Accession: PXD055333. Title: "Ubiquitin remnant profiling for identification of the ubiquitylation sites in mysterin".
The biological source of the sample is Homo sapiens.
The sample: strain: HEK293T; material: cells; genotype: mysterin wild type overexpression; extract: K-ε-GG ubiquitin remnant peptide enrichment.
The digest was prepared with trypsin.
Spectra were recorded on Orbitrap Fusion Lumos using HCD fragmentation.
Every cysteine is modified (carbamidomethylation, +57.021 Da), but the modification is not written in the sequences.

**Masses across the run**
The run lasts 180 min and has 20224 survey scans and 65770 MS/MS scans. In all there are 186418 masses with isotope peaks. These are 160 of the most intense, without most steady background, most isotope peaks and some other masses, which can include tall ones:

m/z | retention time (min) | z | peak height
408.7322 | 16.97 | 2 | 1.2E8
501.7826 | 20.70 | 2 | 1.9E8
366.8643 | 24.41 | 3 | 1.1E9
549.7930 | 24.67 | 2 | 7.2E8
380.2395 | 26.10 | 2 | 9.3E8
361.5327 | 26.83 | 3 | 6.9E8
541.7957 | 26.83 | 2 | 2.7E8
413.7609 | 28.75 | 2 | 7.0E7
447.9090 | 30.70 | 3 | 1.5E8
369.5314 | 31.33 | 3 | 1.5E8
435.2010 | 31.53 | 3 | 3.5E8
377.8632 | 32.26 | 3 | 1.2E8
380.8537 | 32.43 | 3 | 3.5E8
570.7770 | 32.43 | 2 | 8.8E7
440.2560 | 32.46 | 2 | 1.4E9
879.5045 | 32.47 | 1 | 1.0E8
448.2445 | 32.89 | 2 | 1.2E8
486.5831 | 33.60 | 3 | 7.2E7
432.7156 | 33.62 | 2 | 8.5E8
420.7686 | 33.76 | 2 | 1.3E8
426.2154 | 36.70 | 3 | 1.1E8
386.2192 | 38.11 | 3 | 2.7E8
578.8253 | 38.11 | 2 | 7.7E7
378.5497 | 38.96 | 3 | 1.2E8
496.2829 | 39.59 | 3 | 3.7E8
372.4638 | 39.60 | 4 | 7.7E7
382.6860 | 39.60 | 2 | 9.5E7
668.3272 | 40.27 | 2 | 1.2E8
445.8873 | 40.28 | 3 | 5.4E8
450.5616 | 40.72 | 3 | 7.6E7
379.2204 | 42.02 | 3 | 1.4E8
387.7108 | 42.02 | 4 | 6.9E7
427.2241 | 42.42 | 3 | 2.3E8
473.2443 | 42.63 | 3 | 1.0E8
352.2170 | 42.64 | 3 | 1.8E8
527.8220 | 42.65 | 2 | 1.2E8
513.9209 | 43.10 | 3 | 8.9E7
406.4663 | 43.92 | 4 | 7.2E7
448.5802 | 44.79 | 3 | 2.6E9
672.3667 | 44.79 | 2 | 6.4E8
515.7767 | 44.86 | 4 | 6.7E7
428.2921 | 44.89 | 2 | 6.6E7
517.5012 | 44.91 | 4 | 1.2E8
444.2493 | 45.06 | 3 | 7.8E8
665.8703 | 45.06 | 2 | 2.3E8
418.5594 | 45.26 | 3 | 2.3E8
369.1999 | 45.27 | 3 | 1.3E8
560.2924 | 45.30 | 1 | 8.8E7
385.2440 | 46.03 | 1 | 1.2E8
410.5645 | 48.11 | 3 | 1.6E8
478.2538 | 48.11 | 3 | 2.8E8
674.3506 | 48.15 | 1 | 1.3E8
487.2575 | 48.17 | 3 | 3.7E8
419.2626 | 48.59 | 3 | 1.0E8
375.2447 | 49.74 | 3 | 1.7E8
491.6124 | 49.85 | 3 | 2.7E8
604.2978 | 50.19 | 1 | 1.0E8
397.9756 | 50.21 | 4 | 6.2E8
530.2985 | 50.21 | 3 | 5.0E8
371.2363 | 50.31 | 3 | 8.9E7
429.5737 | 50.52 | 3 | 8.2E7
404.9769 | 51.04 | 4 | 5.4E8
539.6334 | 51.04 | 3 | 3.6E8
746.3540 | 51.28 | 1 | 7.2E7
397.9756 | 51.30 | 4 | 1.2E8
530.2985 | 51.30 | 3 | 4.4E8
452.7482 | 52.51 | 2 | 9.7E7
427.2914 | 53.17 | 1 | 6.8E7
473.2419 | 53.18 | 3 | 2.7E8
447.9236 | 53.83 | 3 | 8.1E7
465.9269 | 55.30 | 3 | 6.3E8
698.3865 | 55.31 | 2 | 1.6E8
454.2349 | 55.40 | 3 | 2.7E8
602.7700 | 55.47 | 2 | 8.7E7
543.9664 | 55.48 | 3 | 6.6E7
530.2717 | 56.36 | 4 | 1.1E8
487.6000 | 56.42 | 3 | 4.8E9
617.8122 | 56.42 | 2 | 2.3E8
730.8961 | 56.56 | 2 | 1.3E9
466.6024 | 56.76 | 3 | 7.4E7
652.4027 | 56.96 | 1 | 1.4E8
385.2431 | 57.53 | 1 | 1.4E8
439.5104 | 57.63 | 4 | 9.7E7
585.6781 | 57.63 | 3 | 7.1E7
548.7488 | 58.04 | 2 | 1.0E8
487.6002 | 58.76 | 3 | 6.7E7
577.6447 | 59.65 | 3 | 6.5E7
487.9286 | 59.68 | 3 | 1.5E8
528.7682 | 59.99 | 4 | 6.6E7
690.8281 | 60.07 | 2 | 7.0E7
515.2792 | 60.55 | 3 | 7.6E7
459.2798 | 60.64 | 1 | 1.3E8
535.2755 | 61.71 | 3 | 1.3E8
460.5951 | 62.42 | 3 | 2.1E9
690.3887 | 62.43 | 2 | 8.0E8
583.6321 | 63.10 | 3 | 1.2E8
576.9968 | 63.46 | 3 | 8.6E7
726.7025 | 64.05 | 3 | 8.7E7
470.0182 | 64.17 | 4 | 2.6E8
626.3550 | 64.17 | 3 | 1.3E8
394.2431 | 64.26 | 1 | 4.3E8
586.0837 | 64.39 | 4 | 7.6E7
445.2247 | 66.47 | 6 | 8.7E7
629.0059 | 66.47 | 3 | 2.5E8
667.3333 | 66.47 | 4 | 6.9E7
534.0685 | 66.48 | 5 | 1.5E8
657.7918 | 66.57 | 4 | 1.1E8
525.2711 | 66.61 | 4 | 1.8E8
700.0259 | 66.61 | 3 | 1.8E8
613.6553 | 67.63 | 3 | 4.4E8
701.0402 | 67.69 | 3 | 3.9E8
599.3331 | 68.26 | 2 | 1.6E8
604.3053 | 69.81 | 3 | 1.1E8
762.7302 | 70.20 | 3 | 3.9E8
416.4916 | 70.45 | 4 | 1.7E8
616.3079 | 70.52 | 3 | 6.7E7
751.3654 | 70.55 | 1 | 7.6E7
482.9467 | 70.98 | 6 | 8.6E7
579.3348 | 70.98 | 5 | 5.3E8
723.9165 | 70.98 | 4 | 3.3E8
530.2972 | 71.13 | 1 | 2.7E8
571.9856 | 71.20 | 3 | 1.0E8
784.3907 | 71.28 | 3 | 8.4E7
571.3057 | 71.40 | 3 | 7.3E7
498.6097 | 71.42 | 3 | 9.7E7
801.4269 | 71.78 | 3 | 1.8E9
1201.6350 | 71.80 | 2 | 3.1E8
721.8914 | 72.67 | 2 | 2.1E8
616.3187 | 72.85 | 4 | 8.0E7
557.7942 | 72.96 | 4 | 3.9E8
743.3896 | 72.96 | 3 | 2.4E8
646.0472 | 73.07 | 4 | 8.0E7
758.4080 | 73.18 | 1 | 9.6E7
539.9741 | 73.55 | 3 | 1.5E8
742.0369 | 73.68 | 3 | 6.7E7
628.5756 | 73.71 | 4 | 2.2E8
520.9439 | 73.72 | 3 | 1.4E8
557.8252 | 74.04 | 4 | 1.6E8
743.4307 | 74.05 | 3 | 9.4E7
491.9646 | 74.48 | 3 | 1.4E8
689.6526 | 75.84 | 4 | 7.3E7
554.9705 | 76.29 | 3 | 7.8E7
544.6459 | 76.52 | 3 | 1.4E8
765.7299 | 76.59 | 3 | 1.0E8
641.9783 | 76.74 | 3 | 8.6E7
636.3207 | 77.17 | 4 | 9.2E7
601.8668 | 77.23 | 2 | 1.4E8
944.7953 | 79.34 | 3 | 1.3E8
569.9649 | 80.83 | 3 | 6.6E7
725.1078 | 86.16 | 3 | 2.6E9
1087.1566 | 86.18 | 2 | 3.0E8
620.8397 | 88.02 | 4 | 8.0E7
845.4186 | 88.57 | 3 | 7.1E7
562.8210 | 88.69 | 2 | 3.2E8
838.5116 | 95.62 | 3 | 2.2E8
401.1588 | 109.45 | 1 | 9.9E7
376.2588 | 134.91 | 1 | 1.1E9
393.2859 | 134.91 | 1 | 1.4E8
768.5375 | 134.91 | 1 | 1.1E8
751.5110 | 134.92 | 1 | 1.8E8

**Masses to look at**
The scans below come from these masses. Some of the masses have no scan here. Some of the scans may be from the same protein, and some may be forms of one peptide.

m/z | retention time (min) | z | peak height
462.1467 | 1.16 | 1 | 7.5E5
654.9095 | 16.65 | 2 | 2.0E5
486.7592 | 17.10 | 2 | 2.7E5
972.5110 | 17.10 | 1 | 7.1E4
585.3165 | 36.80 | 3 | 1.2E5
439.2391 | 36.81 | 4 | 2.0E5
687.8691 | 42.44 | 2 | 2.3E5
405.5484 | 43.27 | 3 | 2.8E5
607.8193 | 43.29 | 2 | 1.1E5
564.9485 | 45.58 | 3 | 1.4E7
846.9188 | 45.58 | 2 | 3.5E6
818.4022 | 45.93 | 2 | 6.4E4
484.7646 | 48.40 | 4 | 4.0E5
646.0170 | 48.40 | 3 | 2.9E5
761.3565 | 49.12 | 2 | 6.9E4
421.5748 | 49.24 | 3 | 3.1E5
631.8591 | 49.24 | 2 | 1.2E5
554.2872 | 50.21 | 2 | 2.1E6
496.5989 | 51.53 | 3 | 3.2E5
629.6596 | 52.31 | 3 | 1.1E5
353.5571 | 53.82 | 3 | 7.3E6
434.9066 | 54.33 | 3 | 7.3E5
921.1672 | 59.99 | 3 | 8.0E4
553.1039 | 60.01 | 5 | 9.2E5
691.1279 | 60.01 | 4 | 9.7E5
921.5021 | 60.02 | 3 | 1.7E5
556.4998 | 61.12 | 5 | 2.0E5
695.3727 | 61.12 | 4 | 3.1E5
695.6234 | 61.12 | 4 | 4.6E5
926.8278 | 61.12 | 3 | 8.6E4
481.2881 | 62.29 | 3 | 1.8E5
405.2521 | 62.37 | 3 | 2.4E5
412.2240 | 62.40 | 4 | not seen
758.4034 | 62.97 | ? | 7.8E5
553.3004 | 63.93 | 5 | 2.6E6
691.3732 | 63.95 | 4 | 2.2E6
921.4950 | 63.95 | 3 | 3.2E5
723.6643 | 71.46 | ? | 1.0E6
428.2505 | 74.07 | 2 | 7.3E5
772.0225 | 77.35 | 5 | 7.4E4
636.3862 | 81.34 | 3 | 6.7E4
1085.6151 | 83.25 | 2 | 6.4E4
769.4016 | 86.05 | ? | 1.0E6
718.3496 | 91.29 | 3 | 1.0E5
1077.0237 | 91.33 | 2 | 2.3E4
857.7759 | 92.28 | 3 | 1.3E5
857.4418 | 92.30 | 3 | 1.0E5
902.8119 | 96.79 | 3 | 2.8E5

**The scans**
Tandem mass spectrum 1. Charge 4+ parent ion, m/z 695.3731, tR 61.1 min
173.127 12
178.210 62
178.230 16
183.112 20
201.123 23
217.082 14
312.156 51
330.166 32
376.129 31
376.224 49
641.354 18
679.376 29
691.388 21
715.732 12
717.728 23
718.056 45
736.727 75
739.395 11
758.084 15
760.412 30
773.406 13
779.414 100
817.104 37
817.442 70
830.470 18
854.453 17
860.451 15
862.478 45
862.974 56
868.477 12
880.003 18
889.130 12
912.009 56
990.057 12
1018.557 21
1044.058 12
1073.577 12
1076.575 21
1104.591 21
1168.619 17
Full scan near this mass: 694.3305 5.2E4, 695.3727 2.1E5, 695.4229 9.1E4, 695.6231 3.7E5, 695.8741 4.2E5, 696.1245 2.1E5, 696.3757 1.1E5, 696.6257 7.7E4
Peak identities: 860.451: y8 | 641.354: y11^2+ | 862.478: y14^2+ | 912.009: y15^2+ | 990.057: y17^2+ | 1018.557: y18^2+ | 679.376: y18^3+ | 717.728: y19^3+ | 1104.591: y20^2+ | 736.727: y20^3+ | 760.412: y21^3+ | 1168.619: y22^2+ | 779.414: y22^3+ | 817.104: y23^3+ | 889.130: y25^3+ | 201.123: b2 | 330.166: b3 | 830.470: y14-CH4SO^2+ | 880.003: y15-CH4SO^2+ | 183.112: b2-H2O | 312.156: b3-H2O | 173.127: a2 | 217.082: SE internal | 718.056: y19^3+ 13C | 817.442: y23^3+ 13C | 862.974: y14^2+ 13C
Proposed peptide: ISELGAGN[Deamidated]GGVVTK[GG]VQHRPSGLIM[Oxidation]AR [highly likely]
From: Dual specificity mitogen-activated protein kinase kinase 2 (MAP2K2, P36507)

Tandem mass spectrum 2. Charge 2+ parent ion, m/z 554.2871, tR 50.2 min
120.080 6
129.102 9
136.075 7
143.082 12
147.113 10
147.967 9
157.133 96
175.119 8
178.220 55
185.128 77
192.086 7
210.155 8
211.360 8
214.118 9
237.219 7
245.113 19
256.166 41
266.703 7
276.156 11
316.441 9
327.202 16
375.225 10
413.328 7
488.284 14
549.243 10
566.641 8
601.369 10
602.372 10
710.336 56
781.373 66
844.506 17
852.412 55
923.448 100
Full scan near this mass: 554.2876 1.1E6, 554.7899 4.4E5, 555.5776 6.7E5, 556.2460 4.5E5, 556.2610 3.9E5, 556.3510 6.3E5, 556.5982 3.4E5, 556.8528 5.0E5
Peak identities: 147.113: y1 | 276.156: y2 | 375.225: y3 | 710.336: y6 | 781.373: y7 | 852.412: y8 | 923.448: y9 | 185.128: b2 | 256.166: b3 | 327.202: b4 | 129.102: y1-H2O | 157.133: a2 | 143.082: AA internal | 214.118: AAA internal | 136.075: Imm-Y
Proposed peptide: ALAAAGYDVEK [almost certain]
From: Histone H1.4 (H1-4, P10412) (or a close relative)

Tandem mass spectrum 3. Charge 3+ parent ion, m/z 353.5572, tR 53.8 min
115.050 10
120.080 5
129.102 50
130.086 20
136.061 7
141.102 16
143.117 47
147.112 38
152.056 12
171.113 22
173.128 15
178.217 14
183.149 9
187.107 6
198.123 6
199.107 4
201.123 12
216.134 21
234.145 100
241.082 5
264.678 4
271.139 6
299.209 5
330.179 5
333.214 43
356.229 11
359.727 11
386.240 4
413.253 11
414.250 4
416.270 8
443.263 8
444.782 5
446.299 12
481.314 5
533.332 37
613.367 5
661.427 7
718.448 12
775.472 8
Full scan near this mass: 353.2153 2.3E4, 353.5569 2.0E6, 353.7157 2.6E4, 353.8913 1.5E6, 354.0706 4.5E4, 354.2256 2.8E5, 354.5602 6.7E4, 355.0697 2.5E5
Peak identities: 147.112: y1 | 234.145: y2 | 333.214: y3 | 446.299: y4 | 533.332: y5 | 775.472: y6 | 444.782: y7^2+ | 171.113: b2 | 613.367: b5 | 129.102: y1-H2O | 130.086: y1-NH3 | 216.134: y2-H2O | 143.117: a2 | 173.128: SL-CO internal | 187.107: VS internal | 201.123: SL internal | 330.179: K[GG]S internal | 356.229: LK[GG] internal | 413.253: GLK[GG] internal | 443.263: LK[GG]S internal
Proposed peptide: LGLK[GG]SLVSK [more likely than not] / LGIK[GG]SLVSK [less likely]
Mass alone cannot separate the I and L versions.
From: Histone H1.4 (H1-4, P10412) (or a close relative)

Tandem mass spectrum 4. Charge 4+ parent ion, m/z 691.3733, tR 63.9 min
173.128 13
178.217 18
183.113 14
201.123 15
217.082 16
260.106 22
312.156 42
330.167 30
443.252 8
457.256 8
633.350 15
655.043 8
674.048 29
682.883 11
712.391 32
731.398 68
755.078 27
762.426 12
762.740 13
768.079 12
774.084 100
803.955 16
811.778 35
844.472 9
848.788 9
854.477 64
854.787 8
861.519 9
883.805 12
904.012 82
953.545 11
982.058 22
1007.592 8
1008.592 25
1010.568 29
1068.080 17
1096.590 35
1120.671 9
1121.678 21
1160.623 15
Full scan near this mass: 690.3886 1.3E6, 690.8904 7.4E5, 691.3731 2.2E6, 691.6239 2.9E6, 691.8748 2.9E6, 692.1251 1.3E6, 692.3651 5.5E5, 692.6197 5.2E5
Relative to scan 1, the neutral mass is about 16.00 Da lighter. The peaks in common include scan 1's b2 and b3. Moved by the same mass, divided by the ion's charge: scan 1's y11^2+ to 633.350, y14^2+ to 854.477, y15^2+ to 904.012, y17^2+ to 982.058, y18^2+ to 1010.568.
Peak identities: 844.472: y8 | 633.350: y11^2+ | 682.883: y12^2+ | 803.955: y13^2+ | 854.477: y14^2+ | 904.012: y15^2+ | 953.545: y16^2+ | 982.058: y17^2+ | 655.043: y17^3+ | 1010.568: y18^2+ | 674.048: y18^3+ | 1068.080: y19^2+ | 712.391: y19^3+ | 1096.590: y20^2+ | 731.398: y20^3+ | 755.078: y21^3+ | 1160.623: y22^2+ | 774.084: y22^3+ | 811.778: y23^3+ | 854.787: y24^3+ | 883.805: y25^3+ | 201.123: b2 | 330.167: b3 | 443.252: b4 | 183.113: b2-H2O | 312.156: b3-H2O | 173.128: a2 | 217.082: SE internal
Proposed peptide: ISELGAGN[Deamidated]GGVVTK[GG]VQHRPSGLIMAR [highly likely]
From: Dual specificity mitogen-activated protein kinase kinase 2 (MAP2K2, P36507)

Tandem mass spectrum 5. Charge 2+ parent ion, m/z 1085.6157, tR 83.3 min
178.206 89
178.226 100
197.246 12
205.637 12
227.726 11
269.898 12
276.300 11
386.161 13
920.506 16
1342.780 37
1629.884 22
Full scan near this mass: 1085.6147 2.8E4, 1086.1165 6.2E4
Peak identities: 920.506: y7 | 1342.780: y11 | 1629.884: y14
Proposed peptide: ILSVQGTEPLVLFK[GG]EGAVR [about even]
From: Nucleolar protein 11 (NOL11, Q9H8H0), if the peptide is right

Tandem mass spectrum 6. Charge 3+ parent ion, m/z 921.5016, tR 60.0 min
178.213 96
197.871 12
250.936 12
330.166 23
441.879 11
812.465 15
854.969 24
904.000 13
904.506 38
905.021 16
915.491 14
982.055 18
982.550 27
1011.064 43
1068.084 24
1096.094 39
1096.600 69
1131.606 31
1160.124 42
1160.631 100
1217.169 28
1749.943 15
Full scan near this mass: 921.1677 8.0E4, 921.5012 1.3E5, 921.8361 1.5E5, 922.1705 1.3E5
Peak identities: 904.000: y15^2+ | 982.055: y17^2+ | 1096.094: y20^2+ | 1131.606: y21^2+ | 1160.124: y22^2+ | 330.166: b3 | 982.550: y9-H2O | 915.491: p-NH3^3+ | 904.506: y15^2+ 13C | 1096.600: y20^2+ 13C | 1160.631: y22^2+ 13C
Proposed peptide: ISELGAGNGGVVTK[GG]VQHRPSGLIMAR with an M+1 precursor [about even]
From: Dual specificity mitogen-activated protein kinase kinase 2 (MAP2K2, P36507), if the peptide is right

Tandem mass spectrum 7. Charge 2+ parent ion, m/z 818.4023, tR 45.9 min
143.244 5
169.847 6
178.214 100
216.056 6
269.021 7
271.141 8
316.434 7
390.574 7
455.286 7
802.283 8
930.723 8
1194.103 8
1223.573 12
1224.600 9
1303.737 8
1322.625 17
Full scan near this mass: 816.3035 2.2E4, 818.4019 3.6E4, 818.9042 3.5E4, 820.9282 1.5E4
Peak identities: 1223.573: y10 | 1322.625: y11
Proposed peptide: AK[GG]VGELKDDDFER [about even]
From: Dual specificity mitogen-activated protein kinase kinase 2 (MAP2K2, P36507), if the peptide is right

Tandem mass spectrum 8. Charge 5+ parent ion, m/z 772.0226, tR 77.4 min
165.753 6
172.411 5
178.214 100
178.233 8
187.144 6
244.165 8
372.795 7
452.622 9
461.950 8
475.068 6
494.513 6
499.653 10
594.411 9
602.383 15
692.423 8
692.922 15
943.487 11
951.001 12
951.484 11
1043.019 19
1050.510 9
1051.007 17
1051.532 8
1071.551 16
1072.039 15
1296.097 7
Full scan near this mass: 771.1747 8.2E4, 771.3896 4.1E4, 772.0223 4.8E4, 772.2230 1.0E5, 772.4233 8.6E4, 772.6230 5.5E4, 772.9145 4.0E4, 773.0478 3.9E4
Peak identities: 951.001: y17^2+ | 1043.019: y19^2+ | 1071.551: y20^2+ | 594.411: b5 | 602.383: b11^2+ | 692.423: b13-H2O^2+ | 692.922: b13-NH3^2+
Proposed peptide: RKPVLPALTINPTIAEGPSPTSEGASEANLVDLQK[GG]K [about even] / RKPVLPALTINPTIAEGPSPTSEGASEANLVDLQKK[GG] [less likely]
Too few site-determining ions to place the modification firmly.
From: Dual specificity mitogen-activated protein kinase kinase 2 (MAP2K2, P36507), if the peptide is right

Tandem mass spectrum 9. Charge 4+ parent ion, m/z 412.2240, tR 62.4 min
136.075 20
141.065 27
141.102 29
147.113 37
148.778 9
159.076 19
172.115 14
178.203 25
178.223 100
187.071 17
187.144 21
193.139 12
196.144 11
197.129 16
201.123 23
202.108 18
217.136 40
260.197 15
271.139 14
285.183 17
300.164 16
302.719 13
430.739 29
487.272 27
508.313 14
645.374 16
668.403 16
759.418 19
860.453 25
Peak identities: 147.113: y1 | 260.197: y2 | 508.313: y4 | 645.374: y5 | 759.418: y6 | 860.453: y7 | 430.739: y7^2+ | 487.272: y8^2+ | 187.071: b2 | 159.076: a2
Proposed peptide: ADLK[GG]MLTNHTFIK [almost certain]
From: Dual specificity mitogen-activated protein kinase kinase 2 (MAP2K2, P36507)

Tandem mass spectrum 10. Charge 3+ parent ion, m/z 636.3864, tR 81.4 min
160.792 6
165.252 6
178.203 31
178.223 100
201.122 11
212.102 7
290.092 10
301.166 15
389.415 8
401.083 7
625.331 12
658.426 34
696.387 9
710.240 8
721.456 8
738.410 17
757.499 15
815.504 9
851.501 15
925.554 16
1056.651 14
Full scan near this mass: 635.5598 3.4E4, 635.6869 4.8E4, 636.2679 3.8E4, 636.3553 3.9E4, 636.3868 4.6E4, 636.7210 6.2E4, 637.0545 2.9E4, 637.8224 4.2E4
Peak identities: 658.426: y6 | 757.499: y7 | 1056.651: y9 | 625.331: b5 | 738.410: b6 | 851.501: b7
Proposed peptide: RIPEEILGK[GG]VSIAVLR [highly likely]
From: Dual specificity mitogen-activated protein kinase kinase 2 (MAP2K2, P36507)

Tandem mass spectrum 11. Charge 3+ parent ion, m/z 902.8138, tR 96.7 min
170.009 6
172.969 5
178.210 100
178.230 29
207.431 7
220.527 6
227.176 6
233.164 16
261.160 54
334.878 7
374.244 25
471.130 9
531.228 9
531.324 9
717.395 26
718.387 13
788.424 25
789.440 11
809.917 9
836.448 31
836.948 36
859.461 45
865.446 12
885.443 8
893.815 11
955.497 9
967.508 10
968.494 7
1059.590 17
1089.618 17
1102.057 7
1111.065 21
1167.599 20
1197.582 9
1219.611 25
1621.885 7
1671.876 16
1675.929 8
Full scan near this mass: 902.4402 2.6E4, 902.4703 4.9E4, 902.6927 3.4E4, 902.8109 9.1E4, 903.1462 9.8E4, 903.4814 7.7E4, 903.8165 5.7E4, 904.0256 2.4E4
Peak identities: 531.324: y5 | 717.395: y7 | 788.424: y8 | 859.461: y9 | 1059.590: y11 | 1219.611: y12 | 1671.876: y15 | 836.448: y15^2+ | 261.160: b2 | 374.244: b3 | 1102.057: y21-NH3^2+ | 233.164: a2 | 227.176: IL internal | 836.948: y15^2+ 13C
Proposed peptide: LFILGTEGGFPLK[GG]CSLAAGEAALTR [highly likely]
From: Cytoplasmic dynein 2 intermediate chain 2 (DYNC2I2, Q96EX3)

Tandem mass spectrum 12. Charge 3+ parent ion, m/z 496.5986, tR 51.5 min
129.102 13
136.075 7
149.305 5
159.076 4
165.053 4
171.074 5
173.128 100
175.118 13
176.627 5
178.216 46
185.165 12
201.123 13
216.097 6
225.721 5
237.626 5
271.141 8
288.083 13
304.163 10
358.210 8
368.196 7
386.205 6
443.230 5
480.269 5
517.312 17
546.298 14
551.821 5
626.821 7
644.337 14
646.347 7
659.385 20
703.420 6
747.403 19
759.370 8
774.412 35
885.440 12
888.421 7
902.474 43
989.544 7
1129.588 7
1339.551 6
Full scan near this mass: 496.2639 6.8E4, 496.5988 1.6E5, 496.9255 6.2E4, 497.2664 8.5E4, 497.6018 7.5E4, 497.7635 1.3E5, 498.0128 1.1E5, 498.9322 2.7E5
Peak identities: 175.118: y1 | 304.163: y2 | 546.298: y3 | 659.385: y4 | 774.412: y5 | 902.474: y6 | 1129.588: y9 | 644.337: y11^2+ | 201.123: b2 | 885.440: y6-NH3 | 443.230: y6-NH3^2+ | 173.128: a2 | 159.076: GT internal | 216.097: GTG internal
Proposed peptide: SIGTGGIQDLK[GG]ER [almost certain]
From: Exocyst complex component 5 (EXOC5, O00471)

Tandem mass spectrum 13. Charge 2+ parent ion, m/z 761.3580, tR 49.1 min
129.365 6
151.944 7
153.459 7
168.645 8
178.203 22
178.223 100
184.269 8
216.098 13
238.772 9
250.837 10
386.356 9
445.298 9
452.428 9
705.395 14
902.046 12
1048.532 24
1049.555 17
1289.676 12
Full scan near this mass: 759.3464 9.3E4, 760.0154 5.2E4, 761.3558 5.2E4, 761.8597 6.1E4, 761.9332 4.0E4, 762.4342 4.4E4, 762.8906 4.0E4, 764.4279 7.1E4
Peak identities: 1048.532: y8 | 216.098: b2
Proposed peptide: SQEEPGK[GG]GSFWR [about even]
From: Forkhead box protein K1 (FOXK1, P85037) (or a close relative), if the peptide is right

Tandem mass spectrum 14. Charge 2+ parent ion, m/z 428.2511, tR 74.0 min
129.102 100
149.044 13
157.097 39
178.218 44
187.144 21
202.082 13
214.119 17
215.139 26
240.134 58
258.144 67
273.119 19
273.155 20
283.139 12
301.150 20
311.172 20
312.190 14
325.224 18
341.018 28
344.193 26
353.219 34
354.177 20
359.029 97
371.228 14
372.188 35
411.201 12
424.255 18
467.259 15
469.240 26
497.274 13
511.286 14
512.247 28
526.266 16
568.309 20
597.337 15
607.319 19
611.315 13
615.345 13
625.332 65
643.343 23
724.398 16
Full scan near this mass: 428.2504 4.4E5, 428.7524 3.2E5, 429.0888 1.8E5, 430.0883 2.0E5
Peak identities: none
Proposed peptide: unassigned

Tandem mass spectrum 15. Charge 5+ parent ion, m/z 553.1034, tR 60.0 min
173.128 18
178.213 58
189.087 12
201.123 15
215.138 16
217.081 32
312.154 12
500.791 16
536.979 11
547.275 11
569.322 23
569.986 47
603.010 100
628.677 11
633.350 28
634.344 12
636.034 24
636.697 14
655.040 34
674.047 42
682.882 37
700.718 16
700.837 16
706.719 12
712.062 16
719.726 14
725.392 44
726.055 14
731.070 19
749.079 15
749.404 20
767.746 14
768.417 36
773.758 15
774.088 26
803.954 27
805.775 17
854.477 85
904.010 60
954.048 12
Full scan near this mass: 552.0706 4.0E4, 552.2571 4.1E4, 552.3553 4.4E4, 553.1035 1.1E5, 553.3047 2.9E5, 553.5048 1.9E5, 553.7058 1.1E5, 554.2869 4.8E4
Relative to scan 4, the neutral mass is about 0.98 Da lighter. Recurring here: scan 4's b2, y11^2+, y12^2+, y13^2+, y14^2+, y15^2+, y17^3+ and y18^3+. Shifted by that mass, divided by the ion's charge: scan 4's y19^3+ to 712.062, y20^3+ to 731.070, y22^3+ to 773.758.
Peak identities: 500.791: y9^2+ | 569.322: y10^2+ | 633.350: y11^2+ | 682.882: y12^2+ | 803.954: y13^2+ | 854.477: y14^2+ | 569.986: y14^3+ | 904.010: y15^2+ | 603.010: y15^3+ | 636.034: y16^3+ | 655.040: y17^3+ | 674.047: y18^3+ | 712.062: y19^3+ | 731.070: y20^3+ | 773.758: y22^3+ | 201.123: b2 | 312.154: b3-H2O | 173.128: a2 | 189.087: SE-CO internal | 217.081: SE internal | 774.088: y22^3+ 13C
Proposed peptide: ISELGAGNGGVVTK[GG]VQHRPSGLIMAR [almost certain]
From: Dual specificity mitogen-activated protein kinase kinase 2 (MAP2K2, P36507)

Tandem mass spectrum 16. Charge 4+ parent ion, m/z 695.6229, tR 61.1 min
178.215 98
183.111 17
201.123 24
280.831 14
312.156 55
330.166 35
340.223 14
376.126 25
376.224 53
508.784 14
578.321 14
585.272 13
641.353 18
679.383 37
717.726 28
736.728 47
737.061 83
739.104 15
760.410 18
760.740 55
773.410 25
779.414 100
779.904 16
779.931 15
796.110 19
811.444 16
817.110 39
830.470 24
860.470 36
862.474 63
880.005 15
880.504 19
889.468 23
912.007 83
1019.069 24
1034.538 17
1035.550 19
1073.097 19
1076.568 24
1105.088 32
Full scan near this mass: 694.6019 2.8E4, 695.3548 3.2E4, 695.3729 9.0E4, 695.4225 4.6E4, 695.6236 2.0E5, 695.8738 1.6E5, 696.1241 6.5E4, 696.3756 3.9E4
Peak identities: 860.470: y8 | 508.784: y9^2+ | 641.353: y11^2+ | 862.474: y14^2+ | 912.007: y15^2+ | 679.383: y18^3+ | 717.726: y19^3+ | 736.728: y20^3+ | 760.410: y21^3+ | 779.414: y22^3+ | 817.110: y23^3+ | 201.123: b2 | 330.166: b3 | 796.110: b23^3+ | 830.470: y14-CH4SO^2+ | 880.005: y15-CH4SO^2+ | 183.111: b2-H2O | 312.156: b3-H2O | 737.061: y20^3+ 13C | 760.740: y21^3+ 13C | 880.504: y15-CH4SO^2+ 13C
Proposed peptide: ISELGAGN[Deamidated]GGVVTK[GG]VQHRPSGLIM[Oxidation]AR with an M+1 precursor [highly likely]
From: Dual specificity mitogen-activated protein kinase kinase 2 (MAP2K2, P36507)

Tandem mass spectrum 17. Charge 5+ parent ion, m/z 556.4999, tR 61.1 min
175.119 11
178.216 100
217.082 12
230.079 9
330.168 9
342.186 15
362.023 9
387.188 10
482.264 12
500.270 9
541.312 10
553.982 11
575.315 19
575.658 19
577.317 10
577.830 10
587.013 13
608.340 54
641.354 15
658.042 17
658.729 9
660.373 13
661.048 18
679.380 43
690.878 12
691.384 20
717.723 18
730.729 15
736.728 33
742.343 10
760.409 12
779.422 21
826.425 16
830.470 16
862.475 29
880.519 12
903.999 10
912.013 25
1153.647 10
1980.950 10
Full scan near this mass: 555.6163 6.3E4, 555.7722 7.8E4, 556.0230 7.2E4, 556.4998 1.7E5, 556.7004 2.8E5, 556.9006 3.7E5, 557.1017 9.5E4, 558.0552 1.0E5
The same neutral mass as scan 1, in a different charge state and at about the same time. The peaks in common include that scan's y11^2+, y14^2+, y15^2+, y18^3+, y19^3+, y20^3+, y21^3+ and y22^3+.
Peak identities: 175.119: y1 | 1153.647: y10 | 577.317: y10^2+ | 641.354: y11^2+ | 690.878: y12^2+ | 862.475: y14^2+ | 575.315: y14^3+ | 912.013: y15^2+ | 608.340: y15^3+ | 660.373: y17^3+ | 679.380: y18^3+ | 717.723: y19^3+ | 736.728: y20^3+ | 760.409: y21^3+ | 779.422: y22^3+ | 330.168: b3 | 500.270: b5 | 482.264: b5-H2O | 217.082: SE internal | 230.079: GN[Deamidated]G internal | 387.188: SELG internal | 691.384: y12^2+ 13C
Proposed peptide: ISELGAGN[Deamidated]GGVVTK[GG]VQHRPSGLIM[Oxidation]AR [highly likely]
From: Dual specificity mitogen-activated protein kinase kinase 2 (MAP2K2, P36507)

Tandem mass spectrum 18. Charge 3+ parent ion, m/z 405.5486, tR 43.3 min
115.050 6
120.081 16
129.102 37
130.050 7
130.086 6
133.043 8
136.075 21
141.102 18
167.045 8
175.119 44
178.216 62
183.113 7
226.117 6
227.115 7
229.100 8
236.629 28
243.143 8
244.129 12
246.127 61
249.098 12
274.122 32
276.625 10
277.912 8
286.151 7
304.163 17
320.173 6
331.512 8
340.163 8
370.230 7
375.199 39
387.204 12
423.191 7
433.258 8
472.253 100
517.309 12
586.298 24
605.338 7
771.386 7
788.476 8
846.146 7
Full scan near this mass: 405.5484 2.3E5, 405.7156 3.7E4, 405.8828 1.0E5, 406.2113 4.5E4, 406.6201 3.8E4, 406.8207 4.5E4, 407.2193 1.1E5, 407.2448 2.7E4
Peak identities: 175.119: y1 | 304.163: y2 | 375.199: y3 | 472.253: y4 | 236.629: y4^2+ | 586.298: y5 | 274.122: b2 | 387.204: b3 | 286.151: y2-H2O | 133.043: a1 | 246.127: a2
Proposed peptide: CLIK[GG]NPAER [almost certain]
From: Dual specificity mitogen-activated protein kinase kinase 2 (MAP2K2, P36507) (or a close relative)

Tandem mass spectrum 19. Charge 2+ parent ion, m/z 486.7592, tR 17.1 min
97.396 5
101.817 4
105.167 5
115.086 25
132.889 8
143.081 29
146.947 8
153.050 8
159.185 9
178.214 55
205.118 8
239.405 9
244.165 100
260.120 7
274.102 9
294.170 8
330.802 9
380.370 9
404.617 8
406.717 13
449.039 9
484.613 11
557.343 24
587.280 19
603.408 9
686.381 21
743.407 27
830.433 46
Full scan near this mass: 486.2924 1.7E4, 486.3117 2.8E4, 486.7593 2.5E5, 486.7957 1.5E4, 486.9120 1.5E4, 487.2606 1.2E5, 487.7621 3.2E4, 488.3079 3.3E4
Peak identities: 244.165: y2 | 557.343: y4 | 686.381: y5 | 743.407: y6 | 830.433: y7 | 143.081: b2 | 406.717: y7-H2O^2+ | 115.086: a2 | 274.102: SGE internal
Proposed peptide: AASGEAK[GG]PK [almost certain]
From: Histone H1.4 (H1-4, P10412) (or a close relative)

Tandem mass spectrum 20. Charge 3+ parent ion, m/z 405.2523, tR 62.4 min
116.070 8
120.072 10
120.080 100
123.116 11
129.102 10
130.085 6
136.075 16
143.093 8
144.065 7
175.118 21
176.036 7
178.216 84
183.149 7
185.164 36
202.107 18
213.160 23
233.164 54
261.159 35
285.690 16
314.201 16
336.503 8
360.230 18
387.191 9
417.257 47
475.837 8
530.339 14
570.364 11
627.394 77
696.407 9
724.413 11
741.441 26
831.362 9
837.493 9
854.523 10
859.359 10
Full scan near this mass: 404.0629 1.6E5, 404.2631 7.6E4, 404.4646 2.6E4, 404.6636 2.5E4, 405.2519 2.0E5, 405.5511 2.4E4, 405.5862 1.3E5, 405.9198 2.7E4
Peak identities: 175.118: y1 | 417.257: y2 | 530.339: y3 | 627.394: y4 | 314.201: y4^2+ | 741.441: y5 | 854.523: y6 | 261.159: b2 | 360.230: b3 | 724.413: y5-NH3 | 837.493: y6-NH3 | 233.164: a2 | 185.164: LV-CO internal | 213.160: LV internal | 120.080: Imm-F
Proposed peptide: FLVLNPIK[GG]R [almost certain]
From: MAP/microtubule affinity-regulating kinase 3 (MARK3, P27448)

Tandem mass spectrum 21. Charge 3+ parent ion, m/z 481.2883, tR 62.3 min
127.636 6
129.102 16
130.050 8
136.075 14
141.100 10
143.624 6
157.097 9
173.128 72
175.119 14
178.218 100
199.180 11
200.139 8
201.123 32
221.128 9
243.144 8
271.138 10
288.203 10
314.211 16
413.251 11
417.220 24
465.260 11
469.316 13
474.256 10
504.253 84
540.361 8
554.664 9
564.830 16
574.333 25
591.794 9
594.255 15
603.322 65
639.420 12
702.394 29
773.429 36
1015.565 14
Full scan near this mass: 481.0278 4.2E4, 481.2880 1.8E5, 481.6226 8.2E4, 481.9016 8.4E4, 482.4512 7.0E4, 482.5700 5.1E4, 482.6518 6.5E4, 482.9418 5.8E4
Peak identities: 175.119: y1 | 417.220: y4 | 504.253: y5 | 603.322: y6 | 702.394: y7 | 773.429: y8 | 1015.565: y9 | 564.830: y10^2+ | 201.123: b2 | 314.211: b3 | 173.128: a2 | 413.251: K[GG]AV internal | 469.316: LLK[GG] internal
Proposed peptide: SLLLK[GG]AVVSGNAR [almost certain]
From: Nucleolar protein 11 (NOL11, Q9H8H0)

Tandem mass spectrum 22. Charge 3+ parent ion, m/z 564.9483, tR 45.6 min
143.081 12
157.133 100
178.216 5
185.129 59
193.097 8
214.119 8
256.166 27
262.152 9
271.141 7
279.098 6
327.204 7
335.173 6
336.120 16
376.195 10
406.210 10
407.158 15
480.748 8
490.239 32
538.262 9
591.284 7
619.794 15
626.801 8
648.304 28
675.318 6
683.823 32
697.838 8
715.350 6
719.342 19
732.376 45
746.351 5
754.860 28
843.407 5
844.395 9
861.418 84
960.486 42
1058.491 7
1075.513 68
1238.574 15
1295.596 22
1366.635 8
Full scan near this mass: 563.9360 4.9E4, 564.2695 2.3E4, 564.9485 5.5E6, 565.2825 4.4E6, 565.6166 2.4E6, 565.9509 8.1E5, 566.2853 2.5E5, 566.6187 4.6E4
Compared with scan 2, the neutral mass is about 585.26 Da heavier. Recurring here: that scan's b2, b3 and b4. Moved by the same mass: that scan's y1 to 732.376 (y5 here), y2 to 861.418 (y6 here), y3 to 960.486 (y7 here), y6 to 1295.596 (y10 here), y7 to 1366.635 (y11 here).
Peak identities: 262.152: y2 | 376.195: y3 | 490.239: y4 | 732.376: y5 | 861.418: y6 | 960.486: y7 | 480.748: y7^2+ | 1075.513: y8 | 538.262: y8^2+ | 1238.574: y9 | 619.794: y9^2+ | 1295.596: y10 | 648.304: y10^2+ | 1366.635: y11 | 683.823: y11^2+ | 719.342: y12^2+ | 754.860: y13^2+ | 185.129: b2 | 256.166: b3 | 327.204: b4 | 843.407: y6-H2O | 844.395: y6-NH3 | 1058.491: y8-NH3 | 746.351: y13-NH3^2+ | 715.350: b8-H2O | 157.133: a2 | 143.081: AA internal | 214.119: AAA internal | 271.141: AAAG internal | 279.098: YD internal | 336.120: GYD internal | 407.158: AGYD internal
Proposed peptide: ALAAAGYDVEK[GG]NNSR [almost certain]
From: Histone H1.4 (H1-4, P10412) (or a close relative)

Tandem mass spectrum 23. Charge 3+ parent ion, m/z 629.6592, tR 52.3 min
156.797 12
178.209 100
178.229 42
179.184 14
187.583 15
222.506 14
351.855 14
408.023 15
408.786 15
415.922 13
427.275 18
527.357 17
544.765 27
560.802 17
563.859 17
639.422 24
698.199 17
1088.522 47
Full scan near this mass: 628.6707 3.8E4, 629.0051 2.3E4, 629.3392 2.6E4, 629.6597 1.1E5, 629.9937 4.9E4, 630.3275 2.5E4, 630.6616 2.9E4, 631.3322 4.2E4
Peak identities: 1088.522: y9 | 544.765: y9^2+ | 427.275: b3 | 639.422: b5
Proposed peptide: K[GG]AIVICPTDEDLKDR [about even]
From: Heterogeneous nuclear ribonucleoprotein U-like protein 1 (HNRNPUL1, Q9BUJ2), if the peptide is right

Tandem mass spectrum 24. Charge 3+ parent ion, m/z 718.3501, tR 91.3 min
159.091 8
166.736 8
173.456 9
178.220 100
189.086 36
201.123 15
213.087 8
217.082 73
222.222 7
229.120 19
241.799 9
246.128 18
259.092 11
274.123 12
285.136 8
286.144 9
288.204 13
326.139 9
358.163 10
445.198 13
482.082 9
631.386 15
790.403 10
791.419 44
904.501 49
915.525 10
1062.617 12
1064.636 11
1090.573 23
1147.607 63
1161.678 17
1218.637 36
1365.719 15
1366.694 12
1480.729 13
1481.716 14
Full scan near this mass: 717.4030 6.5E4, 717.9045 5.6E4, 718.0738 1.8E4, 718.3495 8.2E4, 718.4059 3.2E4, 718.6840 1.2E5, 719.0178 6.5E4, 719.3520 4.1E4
Peak identities: 288.204: y2 | 631.386: y4 | 791.419: y5 | 904.501: y6 | 1090.573: y7 | 1147.607: y8 | 1218.637: y9 | 1365.719: y10 | 1480.729: y11 | 790.403: y12^2+ | 217.082: b2 | 445.198: b4 | 189.086: a2 | 201.123: EV-CO internal | 229.120: EV internal | 246.128: LC-CO internal | 259.092: EE internal | 274.123: LC internal | 358.163: EVE internal | 159.091: Imm-W
Proposed peptide: SEVEEVDFAGWLCK[GG]TLR [almost certain]
From: Dual specificity mitogen-activated protein kinase kinase 2 (MAP2K2, P36507)

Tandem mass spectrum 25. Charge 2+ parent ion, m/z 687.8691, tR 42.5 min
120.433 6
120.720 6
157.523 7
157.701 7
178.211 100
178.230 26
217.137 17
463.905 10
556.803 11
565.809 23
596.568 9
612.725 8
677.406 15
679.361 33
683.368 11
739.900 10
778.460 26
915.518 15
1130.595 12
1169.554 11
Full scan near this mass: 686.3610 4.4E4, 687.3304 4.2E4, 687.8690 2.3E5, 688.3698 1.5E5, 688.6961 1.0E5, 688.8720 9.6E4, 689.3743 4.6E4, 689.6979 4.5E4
Peak identities: 677.406: y4 | 778.460: y5 | 915.518: y6 | 565.809: y8^2+ | 556.803: y8-H2O^2+ | 217.137: a2 | 679.361: p-NH3^2+
Proposed peptide: MLTNHTFIK[GG]R [highly likely]
From: Dual specificity mitogen-activated protein kinase kinase 2 (MAP2K2, P36507)

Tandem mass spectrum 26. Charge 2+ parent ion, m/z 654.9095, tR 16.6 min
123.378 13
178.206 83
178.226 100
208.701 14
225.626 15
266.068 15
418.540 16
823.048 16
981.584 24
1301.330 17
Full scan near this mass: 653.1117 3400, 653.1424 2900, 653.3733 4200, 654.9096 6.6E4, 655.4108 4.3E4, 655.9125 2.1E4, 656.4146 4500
Peak identities: 981.584: y9
Proposed peptide: AKKPAGAAKK[GG]PK [less likely] / AKKPAGAAK[GG]KPK [less likely] / AKKPAGAAKKPK[GG] [less likely]
Too few site-determining ions to place the modification firmly.
From: Histone H1.4 (H1-4, P10412), if the peptide is right

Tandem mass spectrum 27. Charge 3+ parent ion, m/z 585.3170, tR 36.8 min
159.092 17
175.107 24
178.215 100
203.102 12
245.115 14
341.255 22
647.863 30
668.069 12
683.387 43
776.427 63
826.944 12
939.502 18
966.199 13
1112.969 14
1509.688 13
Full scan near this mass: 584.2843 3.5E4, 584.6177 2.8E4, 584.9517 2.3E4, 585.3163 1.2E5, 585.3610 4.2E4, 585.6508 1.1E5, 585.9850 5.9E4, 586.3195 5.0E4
Peak identities: 939.502: y9 | 647.863: y11^2+ | 683.387: y12^2+ | 776.427: y13^2+ | 826.944: y14^2+ | 203.102: b2 | 175.107: a2 | 159.092: Imm-W
Proposed peptide: TTWAIK[GG]HAASNPSKK [highly likely]
From: Heterogeneous nuclear ribonucleoprotein U-like protein 1 (HNRNPUL1, Q9BUJ2)

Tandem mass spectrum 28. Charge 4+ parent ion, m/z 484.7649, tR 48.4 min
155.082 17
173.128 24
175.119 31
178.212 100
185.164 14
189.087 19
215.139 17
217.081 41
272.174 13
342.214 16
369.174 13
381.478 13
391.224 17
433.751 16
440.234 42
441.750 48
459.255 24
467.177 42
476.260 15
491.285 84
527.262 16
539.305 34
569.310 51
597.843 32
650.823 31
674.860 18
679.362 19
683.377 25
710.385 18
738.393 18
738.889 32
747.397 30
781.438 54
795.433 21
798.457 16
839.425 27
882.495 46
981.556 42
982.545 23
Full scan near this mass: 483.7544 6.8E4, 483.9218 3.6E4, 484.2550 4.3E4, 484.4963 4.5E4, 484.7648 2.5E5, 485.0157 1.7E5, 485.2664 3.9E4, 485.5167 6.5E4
Relative to scan 15, the neutral mass is about 825.45 Da lighter. Shifted by that mass, divided by the ion's charge: that scan's y13^2+ to 391.224 (y5^2+ here), y14^2+ to 441.750 (y6^2+ here), y15^2+ to 491.285 (y7^2+ here).
Peak identities: 175.119: y1 | 440.234: y3 | 539.305: y4 | 781.438: y5 | 391.224: y5^2+ | 882.495: y6 | 441.750: y6^2+ | 981.556: y7 | 491.285: y7^2+ | 597.843: y10^2+ | 683.377: y12^2+ | 747.397: y14^2+ | 674.860: y12-NH3^2+ | 710.385: y13-NH3^2+ | 738.393: y14-H2O^2+ | 738.889: y14-NH3^2+ | 795.433: y15-NH3^2+ | 173.128: a2 | 189.087: SE-CO internal | 217.081: SE internal | 342.214: K[GG]V internal
Proposed peptide: ISELGAGNGGVVTK[GG]VQHR [almost certain]
From: Dual specificity mitogen-activated protein kinase kinase 2 (MAP2K2, P36507)

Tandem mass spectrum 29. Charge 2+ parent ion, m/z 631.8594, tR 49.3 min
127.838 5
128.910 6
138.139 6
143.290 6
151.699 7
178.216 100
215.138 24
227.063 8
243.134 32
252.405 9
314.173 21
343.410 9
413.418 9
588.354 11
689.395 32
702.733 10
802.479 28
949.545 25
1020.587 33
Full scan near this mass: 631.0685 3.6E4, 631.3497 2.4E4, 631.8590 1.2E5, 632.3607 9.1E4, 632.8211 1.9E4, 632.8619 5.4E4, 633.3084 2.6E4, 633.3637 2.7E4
Peak identities: 588.354: y4 | 689.395: y5 | 802.479: y6 | 949.545: y7 | 1020.587: y8 | 243.134: b2 | 314.173: b3 | 215.138: a2
Proposed peptide: LEAFLTQK[GG]AK [highly likely] / LEAFLTQKAK[GG] [less likely]
Too few site-determining ions to place the modification firmly.
From: Dual specificity mitogen-activated protein kinase kinase 2 (MAP2K2, P36507)

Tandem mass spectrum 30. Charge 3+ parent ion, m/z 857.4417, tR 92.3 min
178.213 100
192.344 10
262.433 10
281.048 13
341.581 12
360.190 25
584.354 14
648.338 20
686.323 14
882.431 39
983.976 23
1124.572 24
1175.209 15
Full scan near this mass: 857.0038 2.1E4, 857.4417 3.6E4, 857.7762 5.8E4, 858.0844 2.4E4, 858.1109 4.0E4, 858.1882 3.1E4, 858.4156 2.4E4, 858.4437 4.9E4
Peak identities: 648.338: y6 | 882.431: y8 | 1124.572: y9 | 983.976: y17^2+ | 360.190: b3-H2O
Proposed peptide: YTLLLGQDENSVIK[GG]SFTASVDR [about even]
From: Nucleolar protein 11 (NOL11, Q9H8H0), if the peptide is right

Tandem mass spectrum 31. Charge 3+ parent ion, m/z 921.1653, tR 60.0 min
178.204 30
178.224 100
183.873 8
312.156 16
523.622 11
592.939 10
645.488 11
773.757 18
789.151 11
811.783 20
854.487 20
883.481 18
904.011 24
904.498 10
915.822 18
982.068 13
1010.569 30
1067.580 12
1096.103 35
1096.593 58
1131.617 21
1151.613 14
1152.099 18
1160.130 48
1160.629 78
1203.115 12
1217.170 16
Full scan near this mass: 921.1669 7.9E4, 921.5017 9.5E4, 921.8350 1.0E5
Compared with scan 4, this peptide measures about 0.99 Da lighter. Recurring here: that scan's y14^2+, y15^2+, y17^2+ and y18^2+. Moved by the same mass, divided by the ion's charge: scan 4's y19^2+ to 1067.580, y20^2+ to 1096.103, y22^2+ to 1160.130, y25^3+ to 883.481.
Peak identities: 854.487: y14^2+ | 904.011: y15^2+ | 982.068: y17^2+ | 1010.569: y18^2+ | 1067.580: y19^2+ | 1096.103: y20^2+ | 1131.617: y21^2+ | 1160.130: y22^2+ | 883.481: y25^3+ | 1151.613: y22-NH3^2+ | 312.156: b3-H2O | 1160.629: y22^2+ 13C
Proposed peptide: ISELGAGNGGVVTK[GG]VQHRPSGLIMAR [highly likely]
From: Dual specificity mitogen-activated protein kinase kinase 2 (MAP2K2, P36507)

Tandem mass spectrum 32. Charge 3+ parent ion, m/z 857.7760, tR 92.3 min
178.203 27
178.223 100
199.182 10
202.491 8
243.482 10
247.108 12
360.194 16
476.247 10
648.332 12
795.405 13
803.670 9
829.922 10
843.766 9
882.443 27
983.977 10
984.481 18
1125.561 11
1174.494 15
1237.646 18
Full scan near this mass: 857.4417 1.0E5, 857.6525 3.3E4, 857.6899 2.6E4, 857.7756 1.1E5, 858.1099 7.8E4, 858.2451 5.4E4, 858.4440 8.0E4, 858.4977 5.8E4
Peak identities: 476.247: y4 | 648.332: y6 | 795.405: y7 | 882.443: y8 | 1237.646: y10 | 983.977: y17^2+ | 247.108: b2-H2O | 360.194: b3-H2O | 984.481: y17^2+ 13C
Proposed peptide: YTLLLGQDENSVIK[GG]SFTASVDR with an M+1 precursor [highly likely]
From: Nucleolar protein 11 (NOL11, Q9H8H0)

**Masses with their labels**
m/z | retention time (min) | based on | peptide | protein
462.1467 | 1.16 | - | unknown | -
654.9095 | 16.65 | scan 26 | AKKPAGAAKK[GG]PK (only a guess) | H1-4, if the peptide is right
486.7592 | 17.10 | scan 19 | AASGEAK[GG]PK | H1-4 (or a close relative)
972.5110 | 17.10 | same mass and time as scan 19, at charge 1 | AASGEAK[GG]PK | H1-4 (or a close relative)
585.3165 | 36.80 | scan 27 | TTWAIK[GG]HAASNPSKK | HNRNPUL1
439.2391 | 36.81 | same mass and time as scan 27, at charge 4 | TTWAIK[GG]HAASNPSKK | HNRNPUL1
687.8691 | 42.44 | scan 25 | MLTNHTFIK[GG]R | MAP2K2
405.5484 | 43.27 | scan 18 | CLIK[GG]NPAER | MAP2K2 (or a close relative)
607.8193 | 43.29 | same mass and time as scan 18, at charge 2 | CLIK[GG]NPAER | MAP2K2 (or a close relative)
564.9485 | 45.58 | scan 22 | ALAAAGYDVEK[GG]NNSR | H1-4 (or a close relative)
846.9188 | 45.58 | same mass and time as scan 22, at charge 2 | ALAAAGYDVEK[GG]NNSR | H1-4 (or a close relative)
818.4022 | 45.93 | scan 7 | AK[GG]VGELKDDDFER (uncertain) | MAP2K2, if the peptide is right
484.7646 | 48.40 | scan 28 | ISELGAGNGGVVTK[GG]VQHR | MAP2K2
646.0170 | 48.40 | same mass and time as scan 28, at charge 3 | ISELGAGNGGVVTK[GG]VQHR | MAP2K2
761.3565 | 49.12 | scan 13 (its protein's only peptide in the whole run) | SQEEPGK[GG]GSFWR (uncertain) | FOXK1 (or a close relative), if the peptide is right (rests on one peptide)
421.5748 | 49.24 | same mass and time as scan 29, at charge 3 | LEAFLTQK[GG]AK (site uncertain) | MAP2K2
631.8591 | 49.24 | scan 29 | LEAFLTQK[GG]AK (site uncertain) | MAP2K2
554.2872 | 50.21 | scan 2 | ALAAAGYDVEK | H1-4 (or a close relative)
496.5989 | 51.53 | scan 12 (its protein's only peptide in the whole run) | SIGTGGIQDLK[GG]ER | EXOC5 (rests on one peptide)
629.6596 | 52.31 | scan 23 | K[GG]AIVICPTDEDLKDR (uncertain) | HNRNPUL1, if the peptide is right
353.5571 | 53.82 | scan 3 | LGLK[GG]SLVSK (I or L uncertain) | H1-4 (or a close relative)
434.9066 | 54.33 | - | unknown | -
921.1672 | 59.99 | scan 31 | ISELGAGNGGVVTK[GG]VQHRPSGLIMAR | MAP2K2
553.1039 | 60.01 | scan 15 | ISELGAGNGGVVTK[GG]VQHRPSGLIMAR | MAP2K2
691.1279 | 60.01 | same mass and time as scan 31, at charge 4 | ISELGAGNGGVVTK[GG]VQHRPSGLIMAR | MAP2K2
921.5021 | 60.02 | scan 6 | ISELGAGNGGVVTK[GG]VQHRPSGLIMAR with an M+1 precursor (uncertain) | MAP2K2, if the peptide is right
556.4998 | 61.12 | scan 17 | ISELGAGN[Deamidated]GGVVTK[GG]VQHRPSGLIM[Oxidation]AR | MAP2K2
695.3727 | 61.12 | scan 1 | ISELGAGN[Deamidated]GGVVTK[GG]VQHRPSGLIM[Oxidation]AR | MAP2K2
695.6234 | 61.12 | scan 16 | ISELGAGN[Deamidated]GGVVTK[GG]VQHRPSGLIM[Oxidation]AR with an M+1 precursor | MAP2K2
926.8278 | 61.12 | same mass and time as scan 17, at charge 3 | ISELGAGN[Deamidated]GGVVTK[GG]VQHRPSGLIM[Oxidation]AR | MAP2K2
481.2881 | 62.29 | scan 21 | SLLLK[GG]AVVSGNAR | NOL11
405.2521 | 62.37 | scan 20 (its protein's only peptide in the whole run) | FLVLNPIK[GG]R | MARK3 (rests on one peptide)
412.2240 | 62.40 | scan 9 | ADLK[GG]MLTNHTFIK | MAP2K2
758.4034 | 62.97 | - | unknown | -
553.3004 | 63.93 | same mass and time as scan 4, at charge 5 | ISELGAGN[Deamidated]GGVVTK[GG]VQHRPSGLIMAR | MAP2K2
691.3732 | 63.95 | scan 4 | ISELGAGN[Deamidated]GGVVTK[GG]VQHRPSGLIMAR | MAP2K2
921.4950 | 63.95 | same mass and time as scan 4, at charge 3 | ISELGAGN[Deamidated]GGVVTK[GG]VQHRPSGLIMAR | MAP2K2
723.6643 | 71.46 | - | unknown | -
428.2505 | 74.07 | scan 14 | unknown | -
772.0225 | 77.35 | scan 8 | RKPVLPALTINPTIAEGPSPTSEGASEANLVDLQK[GG]K (only a guess) | MAP2K2, if the peptide is right
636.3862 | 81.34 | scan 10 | RIPEEILGK[GG]VSIAVLR | MAP2K2
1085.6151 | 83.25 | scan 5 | ILSVQGTEPLVLFK[GG]EGAVR (uncertain) | NOL11, if the peptide is right
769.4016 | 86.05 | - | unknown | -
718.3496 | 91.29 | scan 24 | SEVEEVDFAGWLCK[GG]TLR | MAP2K2
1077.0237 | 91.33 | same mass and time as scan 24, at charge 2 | SEVEEVDFAGWLCK[GG]TLR | MAP2K2
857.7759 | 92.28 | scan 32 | YTLLLGQDENSVIK[GG]SFTASVDR with an M+1 precursor | NOL11
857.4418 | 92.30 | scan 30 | YTLLLGQDENSVIK[GG]SFTASVDR (uncertain) | NOL11, if the peptide is right
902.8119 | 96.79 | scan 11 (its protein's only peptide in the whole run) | LFILGTEGGFPLK[GG]CSLAAGEAALTR | DYNC2I2 (rests on one peptide)

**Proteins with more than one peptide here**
- Scans 1, 4, 9, 10, 15, 16, 17, 18, 24, 25, 28, 29 and 31: 8 peptides of Dual specificity mitogen-activated protein kinase kinase 2 (MAP2K2, P36507). These scans cover residues 54-63, 75-100, 164-179 and 349-388 of its 400 residues. 1 of the peptides could also come from a close relative. Scans 6, 7 and 8 may belong here too.
- Scans 2, 3, 19 and 22: 4 peptides of Histone H1.4 (H1-4, P10412). These scans cover residues 65-79, 82-90 and 111-119 of its 219 residues. Each could also come from a close relative. Scan 26 may belong here too.
- Scans 21 and 32: 2 peptides of Nucleolar protein 11 (NOL11, Q9H8H0). These scans cover residues 192-213 and 248-260 of its 719 residues. Scans 5 and 30 may belong here too.